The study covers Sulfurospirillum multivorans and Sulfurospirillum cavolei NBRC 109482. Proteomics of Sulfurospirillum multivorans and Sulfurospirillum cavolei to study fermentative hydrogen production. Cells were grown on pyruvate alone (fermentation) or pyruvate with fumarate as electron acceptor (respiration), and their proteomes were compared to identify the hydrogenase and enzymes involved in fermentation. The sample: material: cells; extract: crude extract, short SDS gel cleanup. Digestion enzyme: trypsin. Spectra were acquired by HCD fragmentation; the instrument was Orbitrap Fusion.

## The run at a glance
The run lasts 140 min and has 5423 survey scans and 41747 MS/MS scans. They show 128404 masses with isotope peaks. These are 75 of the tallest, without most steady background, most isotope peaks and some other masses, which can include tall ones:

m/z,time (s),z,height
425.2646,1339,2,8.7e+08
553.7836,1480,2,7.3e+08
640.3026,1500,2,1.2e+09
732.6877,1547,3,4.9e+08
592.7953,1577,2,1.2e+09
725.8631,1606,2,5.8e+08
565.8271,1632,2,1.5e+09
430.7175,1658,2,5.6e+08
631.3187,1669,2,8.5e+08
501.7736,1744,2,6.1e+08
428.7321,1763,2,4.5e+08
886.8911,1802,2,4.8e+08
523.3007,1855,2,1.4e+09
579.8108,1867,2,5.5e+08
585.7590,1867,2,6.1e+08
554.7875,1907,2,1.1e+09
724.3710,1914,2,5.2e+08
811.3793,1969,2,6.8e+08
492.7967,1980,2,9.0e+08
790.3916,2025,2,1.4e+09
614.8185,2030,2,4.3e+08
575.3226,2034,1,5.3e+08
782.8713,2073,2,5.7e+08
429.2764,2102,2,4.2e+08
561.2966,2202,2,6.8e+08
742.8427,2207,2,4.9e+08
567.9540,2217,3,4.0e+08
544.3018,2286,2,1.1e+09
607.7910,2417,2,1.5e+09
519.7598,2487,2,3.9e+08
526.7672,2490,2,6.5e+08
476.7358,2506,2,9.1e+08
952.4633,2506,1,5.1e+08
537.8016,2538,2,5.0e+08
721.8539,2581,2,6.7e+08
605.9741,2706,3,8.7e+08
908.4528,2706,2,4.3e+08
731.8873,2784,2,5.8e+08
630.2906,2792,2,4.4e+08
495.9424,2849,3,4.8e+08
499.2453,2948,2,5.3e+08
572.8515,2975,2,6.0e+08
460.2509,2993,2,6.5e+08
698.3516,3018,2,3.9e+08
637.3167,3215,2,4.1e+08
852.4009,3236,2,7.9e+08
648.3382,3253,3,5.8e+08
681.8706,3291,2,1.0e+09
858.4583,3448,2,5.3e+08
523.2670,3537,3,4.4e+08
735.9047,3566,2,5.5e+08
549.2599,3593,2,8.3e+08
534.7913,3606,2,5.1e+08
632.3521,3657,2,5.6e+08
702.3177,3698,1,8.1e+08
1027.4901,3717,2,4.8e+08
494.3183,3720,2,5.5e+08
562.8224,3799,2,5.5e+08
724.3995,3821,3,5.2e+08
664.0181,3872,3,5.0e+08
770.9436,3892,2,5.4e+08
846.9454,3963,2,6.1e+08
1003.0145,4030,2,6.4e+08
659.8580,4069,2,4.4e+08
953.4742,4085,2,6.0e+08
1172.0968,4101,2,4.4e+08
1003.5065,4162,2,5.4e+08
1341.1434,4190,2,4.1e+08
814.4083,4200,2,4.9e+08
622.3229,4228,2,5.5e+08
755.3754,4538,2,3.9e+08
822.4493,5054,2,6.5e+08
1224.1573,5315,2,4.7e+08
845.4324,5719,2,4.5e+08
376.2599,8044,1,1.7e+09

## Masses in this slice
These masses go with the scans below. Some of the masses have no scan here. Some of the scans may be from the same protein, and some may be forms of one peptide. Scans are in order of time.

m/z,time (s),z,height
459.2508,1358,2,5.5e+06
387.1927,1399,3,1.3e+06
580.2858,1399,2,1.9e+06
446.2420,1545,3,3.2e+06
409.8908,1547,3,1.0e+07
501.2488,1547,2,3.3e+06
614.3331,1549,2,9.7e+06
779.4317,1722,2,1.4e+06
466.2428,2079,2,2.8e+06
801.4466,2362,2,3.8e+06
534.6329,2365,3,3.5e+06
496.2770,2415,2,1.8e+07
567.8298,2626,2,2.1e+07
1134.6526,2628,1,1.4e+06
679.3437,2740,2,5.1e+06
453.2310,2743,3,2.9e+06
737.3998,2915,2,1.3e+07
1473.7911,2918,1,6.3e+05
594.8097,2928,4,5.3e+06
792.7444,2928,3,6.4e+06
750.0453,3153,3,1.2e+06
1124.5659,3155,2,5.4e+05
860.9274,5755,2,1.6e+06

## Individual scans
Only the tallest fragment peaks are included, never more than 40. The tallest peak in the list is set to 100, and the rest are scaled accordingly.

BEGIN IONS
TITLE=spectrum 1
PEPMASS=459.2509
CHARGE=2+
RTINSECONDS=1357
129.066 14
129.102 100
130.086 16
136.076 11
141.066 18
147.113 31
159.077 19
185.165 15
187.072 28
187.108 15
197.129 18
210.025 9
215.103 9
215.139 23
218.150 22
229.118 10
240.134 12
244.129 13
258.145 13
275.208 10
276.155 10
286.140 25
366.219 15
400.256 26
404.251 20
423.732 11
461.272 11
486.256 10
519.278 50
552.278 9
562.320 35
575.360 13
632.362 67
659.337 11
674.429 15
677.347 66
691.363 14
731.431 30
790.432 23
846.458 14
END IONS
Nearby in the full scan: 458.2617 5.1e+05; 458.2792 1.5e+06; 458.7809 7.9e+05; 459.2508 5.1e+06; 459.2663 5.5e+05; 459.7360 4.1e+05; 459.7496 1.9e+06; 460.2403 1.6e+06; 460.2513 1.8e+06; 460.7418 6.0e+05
Candidate: ADVIDKEK (99%)
Matched peaks:
147.113  y1 +K
276.155  y2 +E
404.251  y3 +K
519.278  y4 +D
632.362  y5 +I
731.431  y6 +V
366.219  y6(2+)
846.458  y7 +D
423.732  y7(2+)
187.072  b2 +AD
286.140  b3 +V
129.102  y1-H2O
130.086  y1-NH3
159.077  a2
258.145  a3
486.256  internal-IDKE

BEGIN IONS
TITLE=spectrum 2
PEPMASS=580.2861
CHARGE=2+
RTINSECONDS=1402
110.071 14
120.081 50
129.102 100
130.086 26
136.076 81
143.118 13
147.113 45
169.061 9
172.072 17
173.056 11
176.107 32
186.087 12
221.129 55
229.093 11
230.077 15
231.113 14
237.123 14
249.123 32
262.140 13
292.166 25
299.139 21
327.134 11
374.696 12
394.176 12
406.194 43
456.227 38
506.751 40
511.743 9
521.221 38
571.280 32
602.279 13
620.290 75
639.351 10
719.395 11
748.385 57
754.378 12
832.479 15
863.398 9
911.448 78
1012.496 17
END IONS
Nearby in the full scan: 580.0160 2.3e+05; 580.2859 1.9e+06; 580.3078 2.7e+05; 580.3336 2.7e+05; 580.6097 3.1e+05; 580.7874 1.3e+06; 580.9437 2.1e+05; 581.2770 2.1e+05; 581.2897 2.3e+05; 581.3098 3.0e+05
Candidate: FTYKVDGSDK (99%)
Matched peaks:
147.113  y1 +K
262.140  y2 +D
406.194  y4 +GS
521.221  y5 +D
620.290  y6 +V
748.385  y7 +K
374.696  y7(2+)
911.448  y8 +Y
456.227  y8(2+)
1012.496  y9 +T
506.751  y9(2+)
249.123  b2 +FT
639.351  b5 +YKV
754.378  b6 +D
129.102  y1-H2O
130.086  y1-NH3
602.279  y6-H2O
231.113  b2-H2O
394.176  b3-H2O
221.129  a2
571.280  precursor-H2O(2+)
173.056  internal-DG
292.166  internal-YK
120.081  imm. F
136.076  imm. Y

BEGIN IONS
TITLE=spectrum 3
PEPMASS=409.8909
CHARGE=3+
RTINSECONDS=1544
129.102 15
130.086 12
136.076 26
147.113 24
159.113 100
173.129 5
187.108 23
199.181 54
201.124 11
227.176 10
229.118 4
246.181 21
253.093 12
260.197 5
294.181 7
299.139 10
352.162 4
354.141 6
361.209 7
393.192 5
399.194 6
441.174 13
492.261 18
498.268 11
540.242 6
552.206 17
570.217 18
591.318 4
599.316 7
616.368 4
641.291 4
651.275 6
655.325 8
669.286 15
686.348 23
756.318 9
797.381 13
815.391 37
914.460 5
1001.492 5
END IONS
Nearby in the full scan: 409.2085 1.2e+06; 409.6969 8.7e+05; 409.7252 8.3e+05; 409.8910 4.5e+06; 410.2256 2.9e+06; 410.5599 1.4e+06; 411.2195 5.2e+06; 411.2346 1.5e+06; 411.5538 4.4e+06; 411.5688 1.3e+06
Candidate: LLSVESTHDVK (99%)
Matched peaks:
147.113  y1 +K
246.181  y2 +V
361.209  y3 +D
498.268  y4 +H
599.316  y5 +T
686.348  y6 +S
815.391  y7 +E
914.460  y8 +V
1001.492  y9 +S
227.176  b2 +LL
129.102  y1-H2O
130.086  y1-NH3
797.381  y7-H2O
399.194  y7-H2O(2+)
199.181  a2
352.162  internal-HDV
354.141  internal-THD
441.174  internal-STHD

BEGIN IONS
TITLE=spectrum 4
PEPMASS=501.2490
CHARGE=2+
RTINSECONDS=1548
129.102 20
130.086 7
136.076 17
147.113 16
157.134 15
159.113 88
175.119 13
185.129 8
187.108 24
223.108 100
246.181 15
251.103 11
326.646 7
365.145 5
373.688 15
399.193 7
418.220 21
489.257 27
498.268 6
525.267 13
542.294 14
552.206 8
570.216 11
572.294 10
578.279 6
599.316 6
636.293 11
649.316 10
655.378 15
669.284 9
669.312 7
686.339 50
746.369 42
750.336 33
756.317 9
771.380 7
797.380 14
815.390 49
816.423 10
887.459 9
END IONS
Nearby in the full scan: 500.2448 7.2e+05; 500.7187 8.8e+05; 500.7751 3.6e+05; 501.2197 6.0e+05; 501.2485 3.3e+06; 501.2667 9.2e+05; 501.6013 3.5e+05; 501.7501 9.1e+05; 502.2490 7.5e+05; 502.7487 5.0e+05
Relative to scan 3, the neutral mass is about 226.17 Da lighter. The two peak together, so the shorter may have broken off the longer in the ion source. Recurring here: that scan's y1, y2, y4, y5 and y7.
Candidate: SVESTHDVK (99%)
Matched peaks:
147.113  y1 +K
246.181  y2 +V
498.268  y4 +HD
599.316  y5 +T
815.390  y7 +ES
187.108  b2 +SV
756.317  b7
129.102  y1-H2O
130.086  y1-NH3
797.380  y7-H2O
399.193  y7-H2O(2+)
159.113  a2

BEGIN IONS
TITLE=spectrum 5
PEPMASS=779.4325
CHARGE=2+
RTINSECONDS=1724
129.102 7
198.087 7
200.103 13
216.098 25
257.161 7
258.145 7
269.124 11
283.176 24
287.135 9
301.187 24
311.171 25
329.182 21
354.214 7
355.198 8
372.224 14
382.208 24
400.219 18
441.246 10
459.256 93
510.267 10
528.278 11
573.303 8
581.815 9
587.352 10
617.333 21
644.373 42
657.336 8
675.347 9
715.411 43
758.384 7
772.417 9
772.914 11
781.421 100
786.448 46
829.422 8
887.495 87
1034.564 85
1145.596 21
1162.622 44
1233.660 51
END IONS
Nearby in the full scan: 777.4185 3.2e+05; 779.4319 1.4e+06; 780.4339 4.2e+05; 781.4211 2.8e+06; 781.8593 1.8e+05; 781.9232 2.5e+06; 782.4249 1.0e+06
Candidate: KGDLLLALQNSEEK (60%) / ERSLINEVLDLEK (10%)
The fragments do not clearly separate these candidates.
Matched peaks under the best match:
129.102  y1-H2O
258.145  y2-H2O
829.422  y7-H2O

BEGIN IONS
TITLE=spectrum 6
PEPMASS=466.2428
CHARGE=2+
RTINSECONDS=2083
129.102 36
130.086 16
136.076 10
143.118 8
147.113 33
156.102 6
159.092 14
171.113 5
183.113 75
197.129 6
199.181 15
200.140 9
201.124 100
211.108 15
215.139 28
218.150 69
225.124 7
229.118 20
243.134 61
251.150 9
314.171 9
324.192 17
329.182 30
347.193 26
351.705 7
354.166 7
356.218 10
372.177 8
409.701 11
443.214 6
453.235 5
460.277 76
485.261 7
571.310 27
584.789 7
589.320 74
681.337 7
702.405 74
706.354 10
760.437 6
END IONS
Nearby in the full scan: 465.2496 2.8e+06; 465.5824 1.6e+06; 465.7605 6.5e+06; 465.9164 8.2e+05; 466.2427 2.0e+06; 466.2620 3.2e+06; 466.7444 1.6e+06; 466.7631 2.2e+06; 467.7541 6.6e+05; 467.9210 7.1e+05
Candidate: unknown

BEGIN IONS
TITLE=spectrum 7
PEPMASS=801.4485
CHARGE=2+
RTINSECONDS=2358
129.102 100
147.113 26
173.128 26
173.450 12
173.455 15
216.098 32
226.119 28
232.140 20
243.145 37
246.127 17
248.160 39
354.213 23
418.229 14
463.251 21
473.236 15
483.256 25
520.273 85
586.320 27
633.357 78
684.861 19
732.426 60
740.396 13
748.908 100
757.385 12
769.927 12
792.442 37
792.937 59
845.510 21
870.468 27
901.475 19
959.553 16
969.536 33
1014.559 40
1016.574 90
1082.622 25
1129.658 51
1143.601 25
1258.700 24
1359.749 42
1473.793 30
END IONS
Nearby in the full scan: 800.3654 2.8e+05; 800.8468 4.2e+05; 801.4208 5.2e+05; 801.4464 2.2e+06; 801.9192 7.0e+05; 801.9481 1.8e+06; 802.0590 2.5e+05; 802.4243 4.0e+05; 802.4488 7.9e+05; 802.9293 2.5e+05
Candidate: KNTELGNIVLGSQTK (99%)
Matched peaks:
147.113  y1 +K
248.160  y2 +T
463.251  y4 +SQ
520.273  y5 +G
633.357  y6 +L
732.426  y7 +V
845.510  y8 +I
959.553  y9 +N
1016.574  y10 +G
1129.658  y11 +L
1258.700  y12 +E
1359.749  y13 +T
1473.793  y14 +N
243.145  b2 +KN
473.236  b4 +TE
586.320  b5 +L
757.385  b7 +GN
870.468  b8 +I
969.536  b9 +V
1082.622  b10 +L
129.102  y1-H2O
226.119  b2-NH3
792.442  precursor-H2O(2+)
792.937  precursor-NH3(2+)
216.098  internal-NT

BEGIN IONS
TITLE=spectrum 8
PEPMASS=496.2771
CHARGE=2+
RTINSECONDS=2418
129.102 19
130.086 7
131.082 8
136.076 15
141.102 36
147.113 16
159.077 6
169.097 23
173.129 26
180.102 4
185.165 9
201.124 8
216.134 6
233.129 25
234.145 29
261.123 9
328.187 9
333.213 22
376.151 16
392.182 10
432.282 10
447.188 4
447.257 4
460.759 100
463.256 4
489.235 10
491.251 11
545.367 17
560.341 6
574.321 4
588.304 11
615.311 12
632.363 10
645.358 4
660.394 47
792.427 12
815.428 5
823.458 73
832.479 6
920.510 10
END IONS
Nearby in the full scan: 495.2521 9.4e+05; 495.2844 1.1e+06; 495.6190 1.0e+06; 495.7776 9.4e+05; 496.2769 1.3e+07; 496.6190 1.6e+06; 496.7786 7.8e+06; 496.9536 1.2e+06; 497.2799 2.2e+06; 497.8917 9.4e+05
Candidate: APYDLVVSK (99%)
Matched peaks:
147.113  y1 +K
234.145  y2 +S
333.213  y3 +V
432.282  y4 +V
545.367  y5 +L
660.394  y6 +D
823.458  y7 +Y
920.510  y8 +P
460.759  y8(2+)
169.097  b2 +AP
447.188  b4 +YD
129.102  y1-H2O
130.086  y1-NH3
216.134  y2-H2O
141.102  a2
233.129  internal-PY-CO
261.123  internal-PY
328.187  internal-DLV
376.151  internal-PYD
392.182  internal-YDL
489.235  internal-PYDL
491.251  internal-YDLV
588.304  internal-PYDLV
136.076  imm. Y

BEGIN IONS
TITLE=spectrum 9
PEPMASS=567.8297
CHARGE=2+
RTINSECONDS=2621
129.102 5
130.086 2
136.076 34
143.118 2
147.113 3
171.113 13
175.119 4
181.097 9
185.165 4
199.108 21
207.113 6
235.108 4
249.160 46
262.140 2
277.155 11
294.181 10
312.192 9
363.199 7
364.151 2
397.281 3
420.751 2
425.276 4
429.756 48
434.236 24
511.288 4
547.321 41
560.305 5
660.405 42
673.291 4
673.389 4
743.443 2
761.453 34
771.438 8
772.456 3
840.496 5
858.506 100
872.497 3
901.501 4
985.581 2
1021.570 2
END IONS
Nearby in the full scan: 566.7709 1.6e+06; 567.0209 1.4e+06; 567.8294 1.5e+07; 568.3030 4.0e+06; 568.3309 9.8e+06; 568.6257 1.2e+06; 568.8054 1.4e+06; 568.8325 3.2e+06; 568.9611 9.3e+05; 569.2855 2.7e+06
Candidate: IYPTIIASTR (99%)
Matched peaks:
175.119  y1 +R
363.199  y3 +ST
434.236  y4 +A
547.321  y5 +I
660.405  y6 +I
761.453  y7 +T
858.506  y8 +P
429.756  y8(2+)
1021.570  y9 +Y
511.288  y9(2+)
277.155  b2 +IY
772.456  b7
743.443  y7-H2O
840.496  y8-H2O
420.751  y8-H2O(2+)
249.160  a2
171.113  internal-PT-CO
181.097  internal-PT-H2O
199.108  internal-PT
294.181  internal-PTI-H2O
312.192  internal-PTI
425.276  internal-PTII
136.076  imm. Y

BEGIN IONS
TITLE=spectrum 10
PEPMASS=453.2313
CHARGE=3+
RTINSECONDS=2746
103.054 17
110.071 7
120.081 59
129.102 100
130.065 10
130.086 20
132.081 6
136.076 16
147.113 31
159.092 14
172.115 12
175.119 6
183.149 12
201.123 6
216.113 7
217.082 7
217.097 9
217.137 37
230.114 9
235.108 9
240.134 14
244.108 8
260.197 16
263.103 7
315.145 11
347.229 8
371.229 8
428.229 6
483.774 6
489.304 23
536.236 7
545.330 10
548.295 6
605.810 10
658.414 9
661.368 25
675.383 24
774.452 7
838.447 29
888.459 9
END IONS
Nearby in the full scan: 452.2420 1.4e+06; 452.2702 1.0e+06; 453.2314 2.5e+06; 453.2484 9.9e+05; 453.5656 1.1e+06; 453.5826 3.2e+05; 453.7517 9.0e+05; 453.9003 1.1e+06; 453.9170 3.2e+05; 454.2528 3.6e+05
Candidate: FDEKYWTQIK (99%)
Matched peaks:
147.113  y1 +K
260.197  y2 +I
489.304  y4 +TQ
675.383  y5 +W
838.447  y6 +Y
483.774  y7(2+) +K
548.295  y8(2+) +E
605.810  y9(2+) +D
263.103  b2 +FD
129.102  y1-H2O
130.086  y1-NH3
371.229  y3-NH3
235.108  a2
230.114  internal-TQ
536.236  internal-DEKY
120.081  imm. F
136.076  imm. Y
159.092  imm. W

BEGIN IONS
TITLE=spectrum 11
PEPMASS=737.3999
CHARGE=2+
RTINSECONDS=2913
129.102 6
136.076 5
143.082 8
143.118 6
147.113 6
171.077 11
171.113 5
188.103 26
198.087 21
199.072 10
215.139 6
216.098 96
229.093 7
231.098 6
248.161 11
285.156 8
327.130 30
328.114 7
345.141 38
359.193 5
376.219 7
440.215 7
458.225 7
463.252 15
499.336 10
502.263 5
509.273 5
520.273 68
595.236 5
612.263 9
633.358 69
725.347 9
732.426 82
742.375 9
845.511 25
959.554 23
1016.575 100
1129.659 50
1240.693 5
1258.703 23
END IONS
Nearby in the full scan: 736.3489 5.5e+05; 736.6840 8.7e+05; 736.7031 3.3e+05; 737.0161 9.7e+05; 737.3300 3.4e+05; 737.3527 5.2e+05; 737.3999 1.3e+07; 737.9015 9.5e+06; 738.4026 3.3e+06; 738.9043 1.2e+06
Against scan 7, this peptide measures about 128.10 Da lighter. Recurring here: scan 7's y5, y6, y7, y8, y9, y10, y11 and y12. Shifted by that mass: scan 7's b4 to 345.141 (b3 here), b5 to 458.225 (b4 here), b8 to 742.375 (b7 here).
Candidate: NTELGNIVLGSQTK (99%)
Matched peaks:
147.113  y1 +K
248.161  y2 +T
376.219  y3 +Q
463.252  y4 +S
520.273  y5 +G
633.358  y6 +L
732.426  y7 +V
845.511  y8 +I
959.554  y9 +N
1016.575  y10 +G
1129.659  y11 +L
1258.703  y12 +E
216.098  b2 +NT
345.141  b3 +E
458.225  b4 +L
742.375  b7 +GNI
129.102  y1-H2O
359.193  y3-NH3
502.263  y5-H2O
1240.693  y12-H2O
198.087  b2-H2O
199.072  b2-NH3
327.130  b3-H2O
328.114  b3-NH3
440.215  b4-H2O
612.263  b6-NH3
725.347  b7-NH3
188.103  a2
143.118  internal-LG-CO
171.113  internal-LG
231.098  internal-TE
285.156  internal-LGN

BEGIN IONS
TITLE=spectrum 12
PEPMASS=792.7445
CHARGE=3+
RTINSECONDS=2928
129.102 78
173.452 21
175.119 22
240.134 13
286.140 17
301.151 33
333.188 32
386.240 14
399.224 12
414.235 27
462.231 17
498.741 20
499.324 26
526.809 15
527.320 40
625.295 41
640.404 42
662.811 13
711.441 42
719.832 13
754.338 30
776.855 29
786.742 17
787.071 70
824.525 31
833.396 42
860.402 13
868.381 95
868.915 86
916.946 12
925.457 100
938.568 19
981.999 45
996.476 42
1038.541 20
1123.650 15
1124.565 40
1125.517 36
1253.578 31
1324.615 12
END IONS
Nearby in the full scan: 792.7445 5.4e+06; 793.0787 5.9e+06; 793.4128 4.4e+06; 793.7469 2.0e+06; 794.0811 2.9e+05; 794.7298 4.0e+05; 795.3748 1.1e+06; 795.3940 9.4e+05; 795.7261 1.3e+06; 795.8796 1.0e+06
Candidate: KGDLLLALNNAQEKNEYESAR (99%)
Matched peaks:
175.119  y1 +R
333.188  y3 +SA
462.231  y4 +E
625.295  y5 +Y
754.338  y6 +E
868.381  y7 +N
996.476  y8 +K
498.741  y8(2+)
1125.517  y9 +E
1253.578  y10 +Q
1324.615  y11 +A
662.811  y11(2+)
719.832  y12(2+) +N
776.855  y13(2+) +N
833.396  y14(2+) +L
868.915  y15(2+) +A
925.457  y16(2+) +L
981.999  y17(2+) +L
1038.541  y18(2+) +L
1124.565  y20(2+) +GD
301.151  b3 +KGD
414.235  b4 +L
527.320  b5 +L
640.404  b6 +L
711.441  b7 +A
824.525  b8 +L
938.568  b9 +N
526.809  b10(2+) +N
1123.650  b11 +A
860.402  y15-NH3(2+)
916.946  y16-NH3(2+)
386.240  a4
499.324  a5
786.742  precursor-H2O(3+)
787.071  precursor-NH3(3+)
286.140  internal-GDL
399.224  internal-GDLL

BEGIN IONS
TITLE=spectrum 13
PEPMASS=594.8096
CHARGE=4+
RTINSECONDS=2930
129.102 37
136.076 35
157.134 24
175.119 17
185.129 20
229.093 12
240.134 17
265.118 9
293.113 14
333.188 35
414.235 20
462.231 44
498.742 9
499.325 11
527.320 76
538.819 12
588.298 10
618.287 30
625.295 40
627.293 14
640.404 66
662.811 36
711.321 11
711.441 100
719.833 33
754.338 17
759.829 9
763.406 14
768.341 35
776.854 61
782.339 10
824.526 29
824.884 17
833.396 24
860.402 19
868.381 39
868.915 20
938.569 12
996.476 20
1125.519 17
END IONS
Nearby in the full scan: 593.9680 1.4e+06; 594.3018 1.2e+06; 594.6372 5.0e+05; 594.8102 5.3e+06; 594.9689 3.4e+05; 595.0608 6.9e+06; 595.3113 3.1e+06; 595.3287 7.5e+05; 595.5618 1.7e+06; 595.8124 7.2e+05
The same neutral mass as scan 12, in a different charge state and at about the same time. Recurring here: scan 12's y8, y8(2+), y9, y11(2+), y12(2+), y13(2+), y14(2+) and y15(2+).
Candidate: KGDLLLALNNAQEKNEYESAR (99%)
Matched peaks:
175.119  y1 +R
333.188  y3 +SA
462.231  y4 +E
625.295  y5 +Y
754.338  y6 +E
868.381  y7 +N
996.476  y8 +K
498.742  y8(2+)
1125.519  y9 +E
627.293  y10(2+) +Q
662.811  y11(2+) +A
719.833  y12(2+) +N
776.854  y13(2+) +N
833.396  y14(2+) +L
868.915  y15(2+) +A
414.235  b4
527.320  b5 +L
640.404  b6 +L
711.441  b7 +A
824.526  b8 +L
938.569  b9 +N
618.287  y10-H2O(2+)
711.321  y12-NH3(2+)
768.341  y13-NH3(2+)
824.884  y14-NH3(2+)
860.402  y15-NH3(2+)
499.325  a5
157.134  internal-LA-CO
185.129  internal-LA
229.093  internal-NN
265.118  internal-EY-CO
293.113  internal-EY
136.076  imm. Y

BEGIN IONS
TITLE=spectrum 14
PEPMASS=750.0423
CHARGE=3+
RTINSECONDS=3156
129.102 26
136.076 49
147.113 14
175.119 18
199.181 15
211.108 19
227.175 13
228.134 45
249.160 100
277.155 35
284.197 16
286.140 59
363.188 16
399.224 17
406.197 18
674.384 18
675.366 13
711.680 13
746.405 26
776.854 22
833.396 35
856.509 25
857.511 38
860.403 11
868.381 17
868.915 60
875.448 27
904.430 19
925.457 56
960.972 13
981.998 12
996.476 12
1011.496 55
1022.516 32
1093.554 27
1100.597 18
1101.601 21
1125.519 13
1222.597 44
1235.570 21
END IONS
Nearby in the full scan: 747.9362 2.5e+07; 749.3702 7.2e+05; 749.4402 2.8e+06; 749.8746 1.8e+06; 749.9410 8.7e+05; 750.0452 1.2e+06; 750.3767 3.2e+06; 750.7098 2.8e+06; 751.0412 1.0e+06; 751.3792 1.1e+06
Compared with scan 13, this peptide measures about 128.10 Da lighter. The peaks in common include scan 13's y1, y7, y8, y9, y13(2+), y14(2+) and y15(2+). Shifted by that mass: scan 13's b5 to 399.224 (b4 here).
Candidate: GDLLLALNNAQEKNEYESAR (90%)
Matched peaks:
175.119  y1 +R
868.381  y7
996.476  y8 +K
1125.519  y9 +E
776.854  y13(2+)
833.396  y14(2+) +L
868.915  y15(2+) +A
925.457  y16(2+) +L
981.998  y17(2+) +L
286.140  b3 +GDL
399.224  b4 +L
1235.570  y10-H2O
860.403  y15-NH3(2+)
136.076  imm. Y

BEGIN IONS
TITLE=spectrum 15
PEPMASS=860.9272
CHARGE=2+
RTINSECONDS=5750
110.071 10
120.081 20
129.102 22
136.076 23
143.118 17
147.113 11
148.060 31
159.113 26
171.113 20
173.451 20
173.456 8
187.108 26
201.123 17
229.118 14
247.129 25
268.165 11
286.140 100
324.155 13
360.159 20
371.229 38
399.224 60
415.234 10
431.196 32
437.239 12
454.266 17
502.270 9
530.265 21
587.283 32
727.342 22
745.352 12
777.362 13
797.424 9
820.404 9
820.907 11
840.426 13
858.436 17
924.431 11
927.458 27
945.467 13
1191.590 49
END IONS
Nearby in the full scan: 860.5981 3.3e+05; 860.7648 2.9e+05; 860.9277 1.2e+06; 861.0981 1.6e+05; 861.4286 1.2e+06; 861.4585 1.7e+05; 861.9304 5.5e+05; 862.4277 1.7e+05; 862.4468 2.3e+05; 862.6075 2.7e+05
Candidate: AVDLMPGLFGN(deam)GTISVE (90%)
Matched peaks:
148.060  y1 +E
247.129  y2 +V
777.362  y8
924.431  y9 +F
1191.590  y12 +PGL
171.113  b2 +AV
286.140  b3 +D
399.224  b4 +L
530.265  b5 +M
797.424  b8 +PGL
229.118  y2-H2O
143.118  a2
371.229  a4
502.270  a5
159.113  internal-SV-CO
187.108  internal-SV
201.123  internal-IS
268.165  internal-PGL
360.159  internal-DLM
415.234  internal-PGLF
587.283  internal-PGLFGN(deam)
120.081  imm. F

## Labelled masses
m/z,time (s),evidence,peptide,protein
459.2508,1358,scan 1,ADVIDKEK,RND family multidrug efflux pump (A0AA86ALN5)
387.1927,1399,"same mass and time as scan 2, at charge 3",FTYKVDGSDK,RND family multidrug efflux pump (A0AA86ALN5)
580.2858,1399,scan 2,FTYKVDGSDK,RND family multidrug efflux pump (A0AA86ALN5)
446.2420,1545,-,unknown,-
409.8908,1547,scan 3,LLSVESTHDVK,RND family multidrug efflux pump (A0AA86ALN5)
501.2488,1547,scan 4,SVESTHDVK,RND family multidrug efflux pump (A0AA86ALN5)
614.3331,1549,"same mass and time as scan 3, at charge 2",LLSVESTHDVK,RND family multidrug efflux pump (A0AA86ALN5)
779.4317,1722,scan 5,KGDLLLALQNSEEK (uncertain),"a variant or close relative of RND family multidrug efflux pump (A0AA86ALN5), if the peptide is right"
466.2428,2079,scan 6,unknown,-
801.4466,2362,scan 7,KNTELGNIVLGSQTK,RND family multidrug efflux pump (A0AA86ALN5)
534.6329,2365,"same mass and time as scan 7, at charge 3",KNTELGNIVLGSQTK,RND family multidrug efflux pump (A0AA86ALN5)
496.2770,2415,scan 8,APYDLVVSK,RND family multidrug efflux pump (A0AA86ALN5)
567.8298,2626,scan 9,IYPTIIASTR,RND family multidrug efflux pump (A0AA86ALN5)
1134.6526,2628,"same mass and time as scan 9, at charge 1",IYPTIIASTR,RND family multidrug efflux pump (A0AA86ALN5)
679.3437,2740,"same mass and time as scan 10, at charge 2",FDEKYWTQIK,RND family multidrug efflux pump (A0AA86ALN5)
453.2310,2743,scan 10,FDEKYWTQIK,RND family multidrug efflux pump (A0AA86ALN5)
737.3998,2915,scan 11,NTELGNIVLGSQTK,RND family multidrug efflux pump (A0AA86ALN5)
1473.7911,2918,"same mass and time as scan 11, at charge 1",NTELGNIVLGSQTK,RND family multidrug efflux pump (A0AA86ALN5)
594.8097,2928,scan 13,KGDLLLALNNAQEKNEYESAR,RND family multidrug efflux pump (A0AA86ALN5)
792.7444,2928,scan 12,KGDLLLALNNAQEKNEYESAR,RND family multidrug efflux pump (A0AA86ALN5)
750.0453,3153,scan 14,GDLLLALNNAQEKNEYESAR,RND family multidrug efflux pump (A0AA86ALN5)
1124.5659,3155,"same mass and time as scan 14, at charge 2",GDLLLALNNAQEKNEYESAR,RND family multidrug efflux pump (A0AA86ALN5)
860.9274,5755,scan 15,AVDLMPGLFGN(deam)GTISVE,RND family multidrug efflux pump (A0AA86ALN5)

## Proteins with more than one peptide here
- Scans 1, 2, 3, 4, 7, 8, 9, 10, 11, 12, 13, 14 and 15: 12 peptides of RND family multidrug efflux pump (SMUL_1711, A0AA86ALN5). These scans cover residues 55-75, 92-99, 128-162, 167-176, 181-190, 199-208 and 216-232 of its 232 residues. Scan 5 may belong here too.